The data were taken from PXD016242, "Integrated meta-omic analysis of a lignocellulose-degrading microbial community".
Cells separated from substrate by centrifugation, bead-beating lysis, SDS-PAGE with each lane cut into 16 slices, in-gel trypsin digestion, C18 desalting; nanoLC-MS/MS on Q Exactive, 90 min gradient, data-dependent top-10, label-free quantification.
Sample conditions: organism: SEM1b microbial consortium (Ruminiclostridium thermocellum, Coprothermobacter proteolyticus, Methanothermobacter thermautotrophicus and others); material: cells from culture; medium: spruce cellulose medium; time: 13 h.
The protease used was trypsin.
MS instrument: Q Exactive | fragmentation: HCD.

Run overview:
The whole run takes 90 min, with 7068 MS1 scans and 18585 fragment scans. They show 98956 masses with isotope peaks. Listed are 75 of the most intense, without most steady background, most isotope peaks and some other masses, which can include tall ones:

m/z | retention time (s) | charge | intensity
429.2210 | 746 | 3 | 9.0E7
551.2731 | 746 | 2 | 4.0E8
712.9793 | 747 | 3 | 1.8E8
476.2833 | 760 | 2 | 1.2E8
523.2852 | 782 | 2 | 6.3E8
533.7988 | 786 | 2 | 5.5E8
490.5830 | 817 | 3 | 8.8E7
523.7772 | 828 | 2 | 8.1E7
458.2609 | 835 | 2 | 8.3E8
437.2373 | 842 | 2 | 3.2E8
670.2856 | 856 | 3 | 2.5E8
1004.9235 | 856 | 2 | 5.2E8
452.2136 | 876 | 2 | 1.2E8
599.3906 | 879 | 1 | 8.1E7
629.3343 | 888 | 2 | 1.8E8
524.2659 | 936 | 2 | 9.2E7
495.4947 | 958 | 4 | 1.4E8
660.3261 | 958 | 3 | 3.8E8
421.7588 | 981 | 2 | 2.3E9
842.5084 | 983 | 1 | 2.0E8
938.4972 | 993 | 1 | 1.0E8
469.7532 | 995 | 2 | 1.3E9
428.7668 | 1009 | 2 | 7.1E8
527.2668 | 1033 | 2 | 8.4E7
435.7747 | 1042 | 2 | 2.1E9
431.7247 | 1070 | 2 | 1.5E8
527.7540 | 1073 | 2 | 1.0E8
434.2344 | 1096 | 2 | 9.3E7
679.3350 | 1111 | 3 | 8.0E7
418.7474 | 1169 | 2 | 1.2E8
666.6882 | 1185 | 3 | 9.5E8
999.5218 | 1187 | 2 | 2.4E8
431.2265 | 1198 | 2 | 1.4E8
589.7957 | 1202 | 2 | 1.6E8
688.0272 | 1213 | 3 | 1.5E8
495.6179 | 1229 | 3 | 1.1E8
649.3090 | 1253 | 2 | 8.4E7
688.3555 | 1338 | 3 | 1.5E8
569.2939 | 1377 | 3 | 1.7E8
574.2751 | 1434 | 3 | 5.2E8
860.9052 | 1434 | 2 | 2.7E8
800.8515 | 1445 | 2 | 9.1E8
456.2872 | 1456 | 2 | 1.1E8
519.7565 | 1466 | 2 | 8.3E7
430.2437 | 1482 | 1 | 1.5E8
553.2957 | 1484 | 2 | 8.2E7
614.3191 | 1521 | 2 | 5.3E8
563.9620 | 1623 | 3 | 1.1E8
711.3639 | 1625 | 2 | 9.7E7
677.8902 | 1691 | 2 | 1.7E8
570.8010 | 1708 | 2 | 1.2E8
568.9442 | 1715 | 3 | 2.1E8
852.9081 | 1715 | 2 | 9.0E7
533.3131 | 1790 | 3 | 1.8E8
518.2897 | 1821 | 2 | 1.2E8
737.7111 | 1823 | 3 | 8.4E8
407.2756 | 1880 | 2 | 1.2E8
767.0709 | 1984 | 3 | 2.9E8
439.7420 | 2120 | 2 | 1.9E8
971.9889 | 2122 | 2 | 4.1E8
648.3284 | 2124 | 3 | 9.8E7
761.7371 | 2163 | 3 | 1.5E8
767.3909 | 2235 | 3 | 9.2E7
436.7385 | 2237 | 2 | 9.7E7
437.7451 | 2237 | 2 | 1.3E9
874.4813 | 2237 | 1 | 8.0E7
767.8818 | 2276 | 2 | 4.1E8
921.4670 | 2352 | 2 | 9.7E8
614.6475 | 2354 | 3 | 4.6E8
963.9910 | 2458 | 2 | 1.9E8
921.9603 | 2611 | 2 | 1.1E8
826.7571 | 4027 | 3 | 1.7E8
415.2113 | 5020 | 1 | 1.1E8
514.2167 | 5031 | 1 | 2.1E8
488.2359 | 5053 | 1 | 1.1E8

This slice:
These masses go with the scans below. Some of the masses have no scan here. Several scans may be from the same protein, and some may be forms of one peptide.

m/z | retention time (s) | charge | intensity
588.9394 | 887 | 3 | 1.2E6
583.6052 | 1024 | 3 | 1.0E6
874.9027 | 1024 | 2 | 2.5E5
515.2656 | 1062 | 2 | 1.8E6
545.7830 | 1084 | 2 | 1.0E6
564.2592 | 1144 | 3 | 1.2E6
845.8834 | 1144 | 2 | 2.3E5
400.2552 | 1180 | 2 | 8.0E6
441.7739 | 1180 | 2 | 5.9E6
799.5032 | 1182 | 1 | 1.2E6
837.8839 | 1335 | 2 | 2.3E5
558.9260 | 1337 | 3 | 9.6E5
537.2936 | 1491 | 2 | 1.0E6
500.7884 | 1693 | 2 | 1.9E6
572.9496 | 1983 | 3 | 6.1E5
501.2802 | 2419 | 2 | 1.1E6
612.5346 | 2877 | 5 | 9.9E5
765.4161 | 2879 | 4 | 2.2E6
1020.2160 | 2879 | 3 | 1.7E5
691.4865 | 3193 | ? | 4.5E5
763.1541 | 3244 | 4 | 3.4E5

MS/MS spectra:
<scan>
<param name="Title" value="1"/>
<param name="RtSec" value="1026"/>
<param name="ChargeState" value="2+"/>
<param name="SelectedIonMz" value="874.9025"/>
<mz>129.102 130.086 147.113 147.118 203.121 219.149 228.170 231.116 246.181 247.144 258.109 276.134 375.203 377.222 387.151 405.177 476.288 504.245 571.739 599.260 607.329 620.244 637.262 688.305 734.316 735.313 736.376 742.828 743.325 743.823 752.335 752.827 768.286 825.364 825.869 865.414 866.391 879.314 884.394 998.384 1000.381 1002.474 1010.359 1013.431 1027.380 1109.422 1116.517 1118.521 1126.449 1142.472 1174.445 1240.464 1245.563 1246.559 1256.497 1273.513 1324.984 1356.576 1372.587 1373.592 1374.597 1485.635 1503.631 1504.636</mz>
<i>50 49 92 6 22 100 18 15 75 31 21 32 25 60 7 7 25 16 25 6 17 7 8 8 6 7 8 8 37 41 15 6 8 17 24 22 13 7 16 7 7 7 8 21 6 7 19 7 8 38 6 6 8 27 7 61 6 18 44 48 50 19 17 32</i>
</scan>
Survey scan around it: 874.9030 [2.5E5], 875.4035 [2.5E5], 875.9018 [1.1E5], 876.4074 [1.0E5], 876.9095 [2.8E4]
Possible peptides:
  VFQEENHEEMVMVK (confidence 99%)
What each peak is: 147.113 = y1, 246.181 = y2, 377.222 = y3, 476.288 = y4, 607.329 = y5, 736.376 = y6, 865.414 = y7, 1002.474 = y8, 1116.517 = y9, 1245.563 = y10, 1374.597 = y11, 825.364 = y13^2, 247.144 = b2, 375.203 = b3, 504.245 = b4, 884.394 = b7, 1013.431 = b8, 1142.472 = b9, 571.739 = b9^2, 1273.513 = b10, 637.262 = b10^2, 1372.587 = b11, 1503.631 = b12, 129.102 = y1-H2O, 130.086 = y1-NH3, 228.170 = y2-H2O, 1356.576 = y11-H2O, 742.828 = y12-H2O^2, 743.325 = y12-NH3^2, 1256.497 = b10-NH3, 219.149 = a2, 866.391 = precursor-NH3^2, 203.121 = int(MV-CO), 231.116 = int(MV), 258.109 = int(QE), 276.134 = int(FQ), 387.151 = int(QEE), 405.177 = int(FQE), 743.823 = y12-NH3^2 isotope, 825.869 = y13^2 isotope, 1373.592 = b11 isotope

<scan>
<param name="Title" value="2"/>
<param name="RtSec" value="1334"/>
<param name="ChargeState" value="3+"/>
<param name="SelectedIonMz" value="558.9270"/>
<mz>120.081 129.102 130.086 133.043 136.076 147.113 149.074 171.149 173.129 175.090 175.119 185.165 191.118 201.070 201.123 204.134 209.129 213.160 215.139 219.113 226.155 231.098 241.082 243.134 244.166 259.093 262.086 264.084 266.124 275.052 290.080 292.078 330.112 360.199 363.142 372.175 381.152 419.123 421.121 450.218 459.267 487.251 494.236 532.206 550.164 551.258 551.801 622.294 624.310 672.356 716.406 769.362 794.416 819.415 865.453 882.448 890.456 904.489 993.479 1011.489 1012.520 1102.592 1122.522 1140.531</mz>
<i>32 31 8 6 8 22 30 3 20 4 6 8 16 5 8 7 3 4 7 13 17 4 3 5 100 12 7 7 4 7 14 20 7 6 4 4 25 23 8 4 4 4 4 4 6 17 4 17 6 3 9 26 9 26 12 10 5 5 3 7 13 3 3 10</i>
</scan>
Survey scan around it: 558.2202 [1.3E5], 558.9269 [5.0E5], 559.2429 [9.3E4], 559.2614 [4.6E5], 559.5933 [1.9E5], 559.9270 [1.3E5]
Possible peptides:
  MC[+57.0215]EEIFAGLHQDPK (confidence 99%)
What each peak is: 147.113 = y1, 244.166 = y2, 487.251 = y4, 624.310 = y5, 794.416 = y7, 865.453 = y8, 1012.520 = y9, 292.078 = b2, 421.121 = b3, 550.164 = b4, 129.102 = y1-H2O, 130.086 = y1-NH3, 226.155 = y2-H2O, 360.199 = y6-H2O^2, 264.084 = a2, 372.175 = int(EEI), 381.152 = int(HQD), 419.123 = int(C[+57.0215]EE), 494.236 = int(LHQD), 532.206 = int(C[+57.0215]EEI), 120.081 = imm. F, 133.043 = imm. C(cam)

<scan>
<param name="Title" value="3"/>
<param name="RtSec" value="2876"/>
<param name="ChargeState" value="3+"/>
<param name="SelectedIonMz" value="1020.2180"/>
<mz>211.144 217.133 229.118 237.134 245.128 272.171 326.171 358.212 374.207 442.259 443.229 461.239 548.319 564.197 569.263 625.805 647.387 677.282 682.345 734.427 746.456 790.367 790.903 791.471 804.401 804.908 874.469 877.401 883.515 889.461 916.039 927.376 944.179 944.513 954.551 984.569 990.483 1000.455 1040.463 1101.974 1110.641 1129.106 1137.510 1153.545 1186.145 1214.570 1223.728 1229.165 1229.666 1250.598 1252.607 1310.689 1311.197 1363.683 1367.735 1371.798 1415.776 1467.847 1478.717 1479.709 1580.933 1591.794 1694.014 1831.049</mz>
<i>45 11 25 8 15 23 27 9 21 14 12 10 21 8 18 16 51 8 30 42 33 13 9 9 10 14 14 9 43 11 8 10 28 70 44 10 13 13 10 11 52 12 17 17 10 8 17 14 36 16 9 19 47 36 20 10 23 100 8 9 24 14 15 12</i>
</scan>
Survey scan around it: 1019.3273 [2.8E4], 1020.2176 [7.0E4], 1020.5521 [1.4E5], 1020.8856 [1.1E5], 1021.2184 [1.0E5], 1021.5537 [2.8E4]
Possible peptides:
  DIPIYSIC[+57.0215]EHHLLPFIGVAHVVYIPR (confidence 99%)
What each peak is: 272.171 = y2, 548.319 = y4, 647.387 = y5, 746.456 = y6, 883.515 = y7, 442.259 = y7^2, 954.551 = y8, 1110.641 = y10, 1223.728 = y11, 1467.847 = y13, 734.427 = y13^2, 1580.933 = y14, 1694.014 = y15, 916.039 = y16^2, 984.569 = y17^2, 1129.106 = y19^2, 1229.165 = y21^2, 1310.689 = y22^2, 1415.776 = y24^2, 944.179 = y24^3, 229.118 = b2, 326.171 = b3, 1478.717 = b12, 1591.794 = b13, 211.144 = int(IP), 217.133 = int(PF-CO), 237.134 = int(HV), 245.128 = int(PF), 358.212 = int(LPF), 374.207 = int(PIY), 461.239 = int(PIYS), 564.197 = int(C[+57.0215]EHH), 944.513 = y24^3 isotope, 1229.666 = y21^2 isotope, 1311.197 = y22^2 isotope, 1479.709 = b12 isotope

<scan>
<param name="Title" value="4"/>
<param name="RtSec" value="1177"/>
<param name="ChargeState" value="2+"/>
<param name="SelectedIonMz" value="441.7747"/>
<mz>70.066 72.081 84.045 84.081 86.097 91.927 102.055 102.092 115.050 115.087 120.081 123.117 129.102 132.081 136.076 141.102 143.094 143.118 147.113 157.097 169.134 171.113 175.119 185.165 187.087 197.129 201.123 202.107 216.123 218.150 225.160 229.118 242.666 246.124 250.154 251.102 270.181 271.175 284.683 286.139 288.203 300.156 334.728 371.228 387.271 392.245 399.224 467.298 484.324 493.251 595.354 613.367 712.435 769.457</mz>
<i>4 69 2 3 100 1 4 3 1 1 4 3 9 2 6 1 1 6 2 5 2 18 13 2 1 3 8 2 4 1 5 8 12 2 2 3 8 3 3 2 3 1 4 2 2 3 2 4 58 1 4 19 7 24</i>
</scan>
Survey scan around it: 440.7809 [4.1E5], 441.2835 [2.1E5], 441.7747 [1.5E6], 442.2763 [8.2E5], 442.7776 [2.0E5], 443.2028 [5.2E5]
Possible peptides: not identified

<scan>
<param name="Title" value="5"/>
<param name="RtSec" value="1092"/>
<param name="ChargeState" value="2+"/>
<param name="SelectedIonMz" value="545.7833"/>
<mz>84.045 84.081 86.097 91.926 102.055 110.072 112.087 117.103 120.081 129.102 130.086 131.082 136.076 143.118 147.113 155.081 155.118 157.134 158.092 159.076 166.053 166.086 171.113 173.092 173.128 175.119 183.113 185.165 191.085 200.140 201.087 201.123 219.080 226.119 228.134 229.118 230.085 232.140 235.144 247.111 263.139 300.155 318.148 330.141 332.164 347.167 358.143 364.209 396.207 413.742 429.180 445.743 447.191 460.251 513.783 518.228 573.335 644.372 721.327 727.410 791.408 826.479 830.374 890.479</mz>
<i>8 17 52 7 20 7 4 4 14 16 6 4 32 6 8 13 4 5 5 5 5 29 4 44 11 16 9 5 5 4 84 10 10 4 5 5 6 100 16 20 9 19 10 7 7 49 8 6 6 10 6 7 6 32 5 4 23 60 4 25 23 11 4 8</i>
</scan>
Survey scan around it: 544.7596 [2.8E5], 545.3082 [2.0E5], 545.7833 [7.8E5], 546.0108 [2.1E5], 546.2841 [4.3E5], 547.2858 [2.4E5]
Possible peptides:
  AEVM[+15.9949]ALIN[+0.9840]GR (confidence 99%)
What each peak is: 175.119 = y1, 232.140 = y2, 347.167 = y3, 460.251 = y4, 573.335 = y5, 644.372 = y6, 791.408 = y7, 396.207 = y7^2, 890.479 = y8, 445.743 = y8^2, 201.087 = b2, 300.155 = b3, 447.191 = b4, 518.228 = b5, 158.092 = y1-NH3, 330.141 = y3-NH3, 727.410 = y7-CH4SO, 364.209 = y7-CH4SO^2, 826.479 = y8-CH4SO, 413.742 = y8-CH4SO^2, 429.180 = b4-H2O, 173.092 = a2, 513.783 = precursor-CH4SO^2, 191.085 = int(M[+15.9949]A-CO), 201.123 = int(EV-CO), 219.080 = int(M[+15.9949]A), 229.118 = int(EV), 247.111 = int(VM[+15.9949]), 318.148 = int(VM[+15.9949]A), 332.164 = int(M[+15.9949]AL), 84.045 = imm. E-H2O, 86.097 = imm. L/I, 102.055 = imm. E, 112.087 = imm. R-NH3

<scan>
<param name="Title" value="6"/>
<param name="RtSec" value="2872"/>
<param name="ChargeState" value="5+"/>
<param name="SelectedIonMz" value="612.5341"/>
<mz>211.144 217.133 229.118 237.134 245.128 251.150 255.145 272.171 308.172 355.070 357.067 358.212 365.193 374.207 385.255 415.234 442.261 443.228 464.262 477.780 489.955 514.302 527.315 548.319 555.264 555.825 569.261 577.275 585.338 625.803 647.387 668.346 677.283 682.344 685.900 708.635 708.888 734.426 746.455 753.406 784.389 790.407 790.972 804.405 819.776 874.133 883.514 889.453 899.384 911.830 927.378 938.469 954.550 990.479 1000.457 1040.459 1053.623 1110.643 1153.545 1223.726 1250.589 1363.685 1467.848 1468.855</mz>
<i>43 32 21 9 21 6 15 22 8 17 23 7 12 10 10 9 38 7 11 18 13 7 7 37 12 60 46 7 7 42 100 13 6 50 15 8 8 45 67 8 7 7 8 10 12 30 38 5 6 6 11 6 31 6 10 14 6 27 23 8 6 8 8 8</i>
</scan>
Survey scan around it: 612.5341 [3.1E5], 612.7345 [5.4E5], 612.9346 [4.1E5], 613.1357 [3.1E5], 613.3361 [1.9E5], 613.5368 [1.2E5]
Same neutral mass as scan 3, at another charge and at about the same time. Recurring here: that scan's y6, y7, y7^2, y8, y10, y11, y13 and y13^2.
Possible peptides:
  DIPIYSIC[+57.0215]EHHLLPFIGVAHVVYIPR (confidence 99%)
What each peak is: 272.171 = y2, 385.255 = y3, 548.319 = y4, 647.387 = y5, 746.455 = y6, 883.514 = y7, 442.261 = y7^2, 954.550 = y8, 477.780 = y8^2, 1053.623 = y9, 527.315 = y9^2, 1110.643 = y10, 555.825 = y10^2, 1223.726 = y11, 685.900 = y12^2, 1467.848 = y13, 734.426 = y13^2, 489.955 = y13^3, 790.972 = y14^2, 819.776 = y21^3, 874.133 = y22^3, 911.830 = y23^3, 229.118 = b2, 255.145 = y2-NH3, 211.144 = int(IP), 217.133 = int(PF-CO), 237.134 = int(HV), 245.128 = int(PF), 251.150 = int(HL), 308.172 = int(VAH), 358.212 = int(LPF), 365.193 = int(GVAH), 374.207 = int(PIY), 415.234 = int(PFIG), 514.302 = int(PFIGV), 585.338 = int(PFIGVA), 1468.855 = y13 isotope

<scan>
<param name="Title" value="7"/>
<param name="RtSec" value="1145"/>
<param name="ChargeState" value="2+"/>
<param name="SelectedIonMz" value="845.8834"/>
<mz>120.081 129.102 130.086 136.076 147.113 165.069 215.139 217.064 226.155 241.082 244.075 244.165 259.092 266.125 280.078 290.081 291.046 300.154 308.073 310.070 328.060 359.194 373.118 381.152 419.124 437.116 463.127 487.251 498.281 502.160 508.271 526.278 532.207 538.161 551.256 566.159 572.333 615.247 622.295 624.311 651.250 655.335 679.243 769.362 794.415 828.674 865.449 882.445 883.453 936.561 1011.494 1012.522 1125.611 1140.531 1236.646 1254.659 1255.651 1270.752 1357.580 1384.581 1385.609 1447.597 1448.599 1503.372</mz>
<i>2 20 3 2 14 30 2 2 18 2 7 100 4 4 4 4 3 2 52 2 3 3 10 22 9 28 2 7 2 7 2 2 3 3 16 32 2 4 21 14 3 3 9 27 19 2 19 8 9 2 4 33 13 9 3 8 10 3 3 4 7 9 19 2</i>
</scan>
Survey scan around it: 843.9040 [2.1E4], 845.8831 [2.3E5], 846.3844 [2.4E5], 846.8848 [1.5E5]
Against scan 2, this peptide measures about 15.99 Da heavier. Recurring here: that scan's y1, y2, y4, y5, y7, y8 and y9. Moved by the same mass: scan 2's b2 to 308.073, b3 to 437.116, b4 to 566.159.
Possible peptides:
  M[+15.9949]C[+57.0215]EEIFAGLHQDPK (confidence 99%)
What each peak is: 147.113 = y1, 244.165 = y2, 359.194 = y3, 487.251 = y4, 624.311 = y5, 794.415 = y7, 865.449 = y8, 1012.522 = y9, 1125.611 = y10, 1254.659 = y11, 308.073 = b2, 437.116 = b3, 566.159 = b4, 679.243 = b5, 1447.597 = b12, 129.102 = y1-H2O, 130.086 = y1-NH3, 226.155 = y2-H2O, 1236.646 = y11-H2O, 244.075 = b2-CH4SO, 373.118 = b3-CH4SO, 502.160 = b4-CH4SO, 615.247 = b5-CH4SO, 280.078 = a2, 538.161 = a4, 651.250 = a5, 241.082 = int(EE-H2O), 259.092 = int(EE), 266.125 = int(HQ), 290.081 = int(C[+57.0215]E), 381.152 = int(HQD), 419.124 = int(C[+57.0215]EE), 532.207 = int(C[+57.0215]EEI), 120.081 = imm. F

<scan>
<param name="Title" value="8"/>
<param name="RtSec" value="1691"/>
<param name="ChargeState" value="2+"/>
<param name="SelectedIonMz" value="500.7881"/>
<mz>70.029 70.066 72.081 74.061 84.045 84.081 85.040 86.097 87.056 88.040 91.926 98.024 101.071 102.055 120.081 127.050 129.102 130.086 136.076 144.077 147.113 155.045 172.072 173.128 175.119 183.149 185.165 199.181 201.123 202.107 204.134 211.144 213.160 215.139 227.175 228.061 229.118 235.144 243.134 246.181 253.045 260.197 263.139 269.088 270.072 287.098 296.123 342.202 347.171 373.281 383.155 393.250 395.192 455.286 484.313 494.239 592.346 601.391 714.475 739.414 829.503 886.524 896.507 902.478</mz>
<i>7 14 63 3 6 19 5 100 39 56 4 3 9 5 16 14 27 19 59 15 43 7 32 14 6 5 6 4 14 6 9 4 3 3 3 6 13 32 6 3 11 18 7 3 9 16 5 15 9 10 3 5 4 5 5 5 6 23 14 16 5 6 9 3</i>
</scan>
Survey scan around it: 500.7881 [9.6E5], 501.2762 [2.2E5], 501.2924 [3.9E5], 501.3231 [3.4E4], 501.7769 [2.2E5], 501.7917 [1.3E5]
Possible peptides:
  NGDLVELIK (confidence 99%)
What each peak is: 147.113 = y1, 260.197 = y2, 373.281 = y3, 601.391 = y5, 714.475 = y6, 829.503 = y7, 886.524 = y8, 172.072 = b2, 287.098 = b3, 129.102 = y1-H2O, 130.086 = y1-NH3, 484.313 = y4-H2O, 155.045 = b2-NH3, 269.088 = b3-H2O, 270.072 = b3-NH3, 383.155 = b4-NH3, 87.056 = a1, 144.077 = a2, 185.165 = int(LV-CO), 199.181 = int(LI-CO), 201.123 = int(DL-CO), 213.160 = int(LV), 215.139 = int(EL-CO), 227.175 = int(LI), 229.118 = int(DL), 243.134 = int(EL), 342.202 = int(LVE), 455.286 = int(LVEL), 72.081 = imm. V, 84.045 = imm. E-H2O, 84.081 = imm. K-NH3, 86.097 = imm. L/I, 88.040 = imm. D, 102.055 = imm. E

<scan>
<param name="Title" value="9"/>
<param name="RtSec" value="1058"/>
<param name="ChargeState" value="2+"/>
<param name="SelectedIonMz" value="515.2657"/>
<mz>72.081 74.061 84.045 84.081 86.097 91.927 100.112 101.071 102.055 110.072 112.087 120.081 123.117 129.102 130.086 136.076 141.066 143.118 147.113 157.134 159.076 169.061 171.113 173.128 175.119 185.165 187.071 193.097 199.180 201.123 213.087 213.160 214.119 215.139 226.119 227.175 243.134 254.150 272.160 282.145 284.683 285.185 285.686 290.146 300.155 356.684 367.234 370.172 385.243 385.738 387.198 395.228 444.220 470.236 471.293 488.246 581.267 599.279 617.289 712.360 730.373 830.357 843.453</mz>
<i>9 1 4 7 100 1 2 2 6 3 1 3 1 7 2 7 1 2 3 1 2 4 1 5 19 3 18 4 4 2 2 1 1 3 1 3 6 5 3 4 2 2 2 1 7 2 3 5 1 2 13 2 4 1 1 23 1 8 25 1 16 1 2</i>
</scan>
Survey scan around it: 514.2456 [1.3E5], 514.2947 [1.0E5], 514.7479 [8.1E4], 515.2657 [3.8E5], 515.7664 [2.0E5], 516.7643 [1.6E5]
Possible peptides:
  EGLLETPDR (confidence 99%)
What each peak is: 175.119 = y1, 290.146 = y2, 387.198 = y3, 488.246 = y4, 617.289 = y5, 730.373 = y6, 843.453 = y7, 187.071 = b2, 300.155 = b3, 370.172 = y3-NH3, 470.236 = y4-H2O, 599.279 = y5-H2O, 712.360 = y6-H2O, 356.684 = y6-H2O^2, 169.061 = b2-H2O, 282.145 = b3-H2O, 395.228 = b4-H2O, 102.055 = a1, 159.076 = a2, 272.160 = a3, 143.118 = int(GL-CO), 171.113 = int(GL), 199.180 = int(LL-CO), 213.087 = int(PD), 215.139 = int(LE-CO), 227.175 = int(LL), 243.134 = int(LE), 74.061 = imm. T, 84.045 = imm. E-H2O, 86.097 = imm. L/I, 112.087 = imm. R-NH3

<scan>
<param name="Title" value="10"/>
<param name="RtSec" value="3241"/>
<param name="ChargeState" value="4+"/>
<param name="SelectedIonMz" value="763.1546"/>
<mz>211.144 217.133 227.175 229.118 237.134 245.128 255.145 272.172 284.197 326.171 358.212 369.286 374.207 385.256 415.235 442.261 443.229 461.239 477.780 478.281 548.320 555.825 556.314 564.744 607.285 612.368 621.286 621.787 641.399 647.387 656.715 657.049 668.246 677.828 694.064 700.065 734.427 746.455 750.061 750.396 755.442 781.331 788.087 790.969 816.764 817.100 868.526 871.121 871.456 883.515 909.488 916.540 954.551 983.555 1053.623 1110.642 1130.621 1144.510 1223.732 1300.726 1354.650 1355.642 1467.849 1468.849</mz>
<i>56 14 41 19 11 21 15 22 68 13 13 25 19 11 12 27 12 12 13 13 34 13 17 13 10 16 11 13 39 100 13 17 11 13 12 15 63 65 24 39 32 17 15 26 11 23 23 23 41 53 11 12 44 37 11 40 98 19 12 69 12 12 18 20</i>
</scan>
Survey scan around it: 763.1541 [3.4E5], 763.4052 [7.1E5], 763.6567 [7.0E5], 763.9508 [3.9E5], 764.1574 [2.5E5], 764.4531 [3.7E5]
Relative to scan 3, this peptide measures about 9.04 Da lighter. The peaks in common include that scan's y6, y7, y7^2, y8, y10, y11, y13 and y13^2.
Possible peptides:
  DIPIYSIC[+47.9847]EHHLLPFIGVAHVVYIPR (confidence 75%)
What each peak is: 272.172 = y2, 385.256 = y3, 548.320 = y4, 647.387 = y5, 746.455 = y6, 883.515 = y7, 442.261 = y7^2, 954.551 = y8, 477.780 = y8^2, 1053.623 = y9, 1110.642 = y10, 555.825 = y10^2, 1223.732 = y11, 612.368 = y11^2, 1467.849 = y13, 734.427 = y13^2, 790.969 = y14^2, 656.715 = y17^3, 750.061 = y19^3, 816.764 = y21^3, 871.121 = y22^3, 229.118 = b2, 326.171 = b3, 255.145 = y2-NH3, 211.144 = int(IP), 217.133 = int(PF-CO), 227.175 = int(LL), 237.134 = int(HV), 245.128 = int(PF), 358.212 = int(LPF), 374.207 = int(PIY), 415.235 = int(PFIG), 461.239 = int(PIYS), 478.281 = y8^2 isotope, 657.049 = y17^3 isotope, 750.396 = y19^3 isotope, 817.100 = y21^3 isotope, 871.456 = y22^3 isotope, 1468.849 = y13 isotope

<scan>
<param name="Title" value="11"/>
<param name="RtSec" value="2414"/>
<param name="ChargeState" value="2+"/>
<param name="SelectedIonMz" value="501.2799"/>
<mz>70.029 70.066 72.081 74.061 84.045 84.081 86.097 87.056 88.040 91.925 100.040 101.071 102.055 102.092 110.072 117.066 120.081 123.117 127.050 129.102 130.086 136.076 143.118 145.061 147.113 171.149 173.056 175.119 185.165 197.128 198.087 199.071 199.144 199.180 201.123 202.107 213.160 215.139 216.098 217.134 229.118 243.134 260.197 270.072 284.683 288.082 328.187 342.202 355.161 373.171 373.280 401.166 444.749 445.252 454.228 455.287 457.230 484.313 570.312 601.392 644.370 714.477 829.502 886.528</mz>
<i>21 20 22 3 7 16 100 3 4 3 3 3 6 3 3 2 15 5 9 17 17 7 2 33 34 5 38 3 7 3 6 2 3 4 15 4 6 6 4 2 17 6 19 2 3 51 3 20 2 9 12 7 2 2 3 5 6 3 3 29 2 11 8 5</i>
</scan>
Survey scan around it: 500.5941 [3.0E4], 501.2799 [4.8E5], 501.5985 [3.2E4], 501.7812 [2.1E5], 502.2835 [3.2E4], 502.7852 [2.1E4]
Relative to scan 8, the neutral mass is about 0.98 Da heavier. Recurring here: that scan's y1, y2, y3, y5, y6, y7 and y8. Shifted by that mass: that scan's b2 to 173.056, b3 to 288.082.
Possible peptides:
  N[+0.9840]GDLVELIK (confidence 99%)
What each peak is: 147.113 = y1, 260.197 = y2, 373.280 = y3, 601.392 = y5, 714.477 = y6, 829.502 = y7, 886.528 = y8, 173.056 = b2, 288.082 = b3, 401.166 = b4, 129.102 = y1-H2O, 130.086 = y1-NH3, 484.313 = y4-H2O, 270.072 = b3-H2O, 88.040 = a1, 145.061 = a2, 373.171 = a4, 185.165 = int(LV-CO), 201.123 = int(DL-CO), 213.160 = int(LV), 215.139 = int(EL-CO), 229.118 = int(DL), 243.134 = int(EL), 328.187 = int(DLV), 342.202 = int(LVE), 455.287 = int(LVEL), 457.230 = int(DLVE), 72.081 = imm. V, 84.045 = imm. E-H2O, 84.081 = imm. K-NH3, 86.097 = imm. L/I, 102.055 = imm. E

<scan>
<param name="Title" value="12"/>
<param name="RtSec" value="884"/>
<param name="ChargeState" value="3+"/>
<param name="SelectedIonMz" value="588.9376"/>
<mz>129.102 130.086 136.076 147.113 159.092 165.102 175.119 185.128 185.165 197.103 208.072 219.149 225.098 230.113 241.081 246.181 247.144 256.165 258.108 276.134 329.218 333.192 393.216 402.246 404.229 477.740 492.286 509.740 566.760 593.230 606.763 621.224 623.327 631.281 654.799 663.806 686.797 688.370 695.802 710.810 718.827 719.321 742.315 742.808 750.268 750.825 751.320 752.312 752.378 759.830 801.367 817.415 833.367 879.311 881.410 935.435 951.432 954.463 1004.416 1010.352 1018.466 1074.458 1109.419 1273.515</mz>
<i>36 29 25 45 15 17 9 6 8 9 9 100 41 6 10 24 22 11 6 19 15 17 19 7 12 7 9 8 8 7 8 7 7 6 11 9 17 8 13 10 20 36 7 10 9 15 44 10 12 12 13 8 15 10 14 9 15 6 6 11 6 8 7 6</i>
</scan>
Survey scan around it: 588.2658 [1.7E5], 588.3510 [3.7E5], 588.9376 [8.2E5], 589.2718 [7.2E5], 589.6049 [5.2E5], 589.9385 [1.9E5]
Against scan 1, this peptide measures about 16.00 Da heavier. The peaks in common include that scan's b2, b10, y1 and y2. Shifted by that mass: scan 1's y3 to 393.216, y4 to 492.286, y5 to 623.327, y7 to 881.410, y8 to 1018.466.
Possible peptides:
  VFQEENHEEMVM[+15.9949]VK (confidence 99%)
What each peak is: 147.113 = y1, 246.181 = y2, 393.216 = y3, 492.286 = y4, 623.327 = y5, 881.410 = y7, 1018.466 = y8, 509.740 = y8^2, 566.760 = y9^2, 631.281 = y10^2, 695.802 = y11^2, 759.830 = y12^2, 833.367 = y13^2, 247.144 = b2, 1273.515 = b10, 686.797 = b11^2, 129.102 = y1-H2O, 130.086 = y1-NH3, 329.218 = y3-CH4SO, 688.370 = y6-CH4SO, 817.415 = y7-CH4SO, 477.740 = y8-CH4SO^2, 663.806 = y11-CH4SO^2, 750.825 = y12-H2O^2, 801.367 = y13-CH4SO^2, 219.149 = a2, 230.113 = int(QE-CO), 258.108 = int(QE), 276.134 = int(FQ)

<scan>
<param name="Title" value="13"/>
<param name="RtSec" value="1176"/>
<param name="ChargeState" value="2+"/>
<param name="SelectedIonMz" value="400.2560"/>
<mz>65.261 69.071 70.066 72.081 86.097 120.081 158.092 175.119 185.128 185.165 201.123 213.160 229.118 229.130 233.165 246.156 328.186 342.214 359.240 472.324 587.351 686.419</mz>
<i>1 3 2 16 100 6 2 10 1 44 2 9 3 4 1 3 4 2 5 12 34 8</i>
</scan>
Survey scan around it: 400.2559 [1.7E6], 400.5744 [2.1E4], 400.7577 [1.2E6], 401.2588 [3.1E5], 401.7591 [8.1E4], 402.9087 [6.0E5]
Possible peptides:
  IVDIIAR (confidence 98%)
What each peak is: 175.119 = y1, 246.156 = y2, 359.240 = y3, 472.324 = y4, 587.351 = y5, 686.419 = y6, 213.160 = b2, 328.186 = b3, 158.092 = y1-NH3, 229.130 = y2-NH3, 342.214 = y3-NH3, 185.165 = a2, 185.128 = int(IA), 201.123 = int(DI-CO), 229.118 = int(DI), 72.081 = imm. V, 86.097 = imm. L/I

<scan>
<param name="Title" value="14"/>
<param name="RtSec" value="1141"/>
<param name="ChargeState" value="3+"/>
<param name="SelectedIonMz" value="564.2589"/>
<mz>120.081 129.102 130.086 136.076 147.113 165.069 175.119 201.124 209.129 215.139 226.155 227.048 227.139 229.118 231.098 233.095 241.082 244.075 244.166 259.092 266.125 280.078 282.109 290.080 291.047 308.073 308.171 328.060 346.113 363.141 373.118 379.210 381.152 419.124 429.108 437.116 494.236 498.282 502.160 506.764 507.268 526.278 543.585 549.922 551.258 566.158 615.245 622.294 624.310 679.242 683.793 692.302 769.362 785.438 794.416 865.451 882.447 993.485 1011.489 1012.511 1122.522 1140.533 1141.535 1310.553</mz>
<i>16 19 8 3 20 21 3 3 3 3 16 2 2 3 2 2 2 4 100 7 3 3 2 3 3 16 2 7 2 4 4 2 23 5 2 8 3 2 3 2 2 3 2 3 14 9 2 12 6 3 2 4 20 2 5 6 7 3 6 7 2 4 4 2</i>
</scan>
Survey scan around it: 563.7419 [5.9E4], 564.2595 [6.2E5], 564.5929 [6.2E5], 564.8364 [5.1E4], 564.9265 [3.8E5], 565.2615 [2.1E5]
The same neutral mass as scan 7, in a different charge state and at about the same time. The peaks in common include scan 7's b4, b5, y1, y2, y5, y7, y8 and y9.
Possible peptides:
  M[+15.9949]C[+57.0215]EEIFAGLHQDPK (confidence 99%)
What each peak is: 147.113 = y1, 244.166 = y2, 624.310 = y5, 794.416 = y7, 865.451 = y8, 1012.511 = y9, 506.764 = y9^2, 308.073 = b2, 437.116 = b3, 566.158 = b4, 679.242 = b5, 129.102 = y1-H2O, 130.086 = y1-NH3, 226.155 = y2-H2O, 227.139 = y2-NH3, 244.075 = b2-CH4SO, 373.118 = b3-CH4SO, 502.160 = b4-CH4SO, 615.245 = b5-CH4SO, 280.078 = a2, 231.098 = int(EE-CO), 241.082 = int(EE-H2O), 259.092 = int(EE), 266.125 = int(HQ), 290.080 = int(C[+57.0215]E), 308.171 = int(GLH), 379.210 = int(LHQ), 381.152 = int(HQD), 419.124 = int(C[+57.0215]EE), 494.236 = int(LHQD), 120.081 = imm. F, 507.268 = y9^2 isotope

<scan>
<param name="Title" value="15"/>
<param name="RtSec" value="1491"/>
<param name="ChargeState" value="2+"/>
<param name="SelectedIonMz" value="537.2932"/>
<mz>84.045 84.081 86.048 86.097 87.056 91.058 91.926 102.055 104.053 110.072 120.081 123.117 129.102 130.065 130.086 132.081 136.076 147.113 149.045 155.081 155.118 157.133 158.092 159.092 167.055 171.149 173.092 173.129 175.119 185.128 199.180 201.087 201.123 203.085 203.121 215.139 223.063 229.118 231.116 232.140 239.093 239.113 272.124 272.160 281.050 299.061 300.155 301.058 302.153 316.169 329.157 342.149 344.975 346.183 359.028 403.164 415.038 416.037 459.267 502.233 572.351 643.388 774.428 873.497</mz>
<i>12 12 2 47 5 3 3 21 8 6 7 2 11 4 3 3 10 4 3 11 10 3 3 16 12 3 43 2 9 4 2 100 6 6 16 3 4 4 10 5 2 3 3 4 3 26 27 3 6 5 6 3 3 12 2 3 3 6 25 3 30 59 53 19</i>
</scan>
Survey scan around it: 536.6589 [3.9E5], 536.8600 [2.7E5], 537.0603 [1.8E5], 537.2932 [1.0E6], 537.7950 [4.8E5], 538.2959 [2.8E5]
Compared with scan 5, the neutral mass is about 16.98 Da lighter. Shared peaks include scan 5's b2, b3, y1 and y2. Moved by the same mass: that scan's y7 to 774.428, y8 to 873.497.
Possible peptides:
  AEVMALINGR (confidence 99%)
What each peak is: 175.119 = y1, 232.140 = y2, 346.183 = y3, 459.267 = y4, 572.351 = y5, 643.388 = y6, 774.428 = y7, 873.497 = y8, 201.087 = b2, 300.155 = b3, 502.233 = b5, 158.092 = y1-NH3, 329.157 = y3-NH3, 173.092 = a2, 272.160 = a3, 157.133 = int(AL-CO), 185.128 = int(AL), 201.123 = int(EV-CO), 203.085 = int(MA), 203.121 = int(VM-CO), 229.118 = int(EV), 231.116 = int(VM), 302.153 = int(VMA), 316.169 = int(MAL), 84.045 = imm. E-H2O, 86.097 = imm. L/I, 87.056 = imm. N, 102.055 = imm. E, 104.053 = imm. M

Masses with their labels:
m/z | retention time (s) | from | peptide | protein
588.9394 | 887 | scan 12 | VFQEENHEEMVM[+15.9949]VK | folE
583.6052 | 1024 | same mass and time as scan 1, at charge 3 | VFQEENHEEMVMVK | folE
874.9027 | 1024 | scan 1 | VFQEENHEEMVMVK | folE
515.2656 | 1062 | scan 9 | EGLLETPDR | folE
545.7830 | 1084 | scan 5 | AEVM[+15.9949]ALIN[+0.9840]GR | folE
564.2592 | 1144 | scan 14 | M[+15.9949]C[+57.0215]EEIFAGLHQDPK | folE
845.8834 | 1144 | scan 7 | M[+15.9949]C[+57.0215]EEIFAGLHQDPK | folE
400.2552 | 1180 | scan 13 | IVDIIAR | folE
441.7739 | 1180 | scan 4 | unassigned | -
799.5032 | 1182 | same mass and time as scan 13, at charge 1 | IVDIIAR | folE
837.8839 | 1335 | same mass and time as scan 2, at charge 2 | MC[+57.0215]EEIFAGLHQDPK | folE
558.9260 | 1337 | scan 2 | MC[+57.0215]EEIFAGLHQDPK | folE
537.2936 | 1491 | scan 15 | AEVMALINGR | folE
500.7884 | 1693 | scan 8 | NGDLVELIK | Phosphate propanoyltransferase (A0A1H2SU65)
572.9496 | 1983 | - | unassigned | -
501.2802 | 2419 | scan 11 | N[+0.9840]GDLVELIK | Phosphate propanoyltransferase (A0A1H2SU65)
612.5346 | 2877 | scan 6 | DIPIYSIC[+57.0215]EHHLLPFIGVAHVVYIPR | folE
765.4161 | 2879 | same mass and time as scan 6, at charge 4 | DIPIYSIC[+57.0215]EHHLLPFIGVAHVVYIPR | folE
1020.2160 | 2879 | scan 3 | DIPIYSIC[+57.0215]EHHLLPFIGVAHVVYIPR | folE
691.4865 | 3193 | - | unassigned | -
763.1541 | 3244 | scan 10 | DIPIYSIC[+47.9847]EHHLLPFIGVAHVVYIPR (uncertain) | folE, if the peptide is right

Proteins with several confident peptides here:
- Scans 1, 2, 3, 5, 6, 7, 9, 12, 13, 14 and 15: 6 peptides of GTP cyclohydrolase 1 (folE, A3DHH6, Acetivibrio thermocellus). These scans cover residues 25-33, 37-50, 55-94, 107-113 and 178-187 of its 187 residues. Scan 10 may belong here too.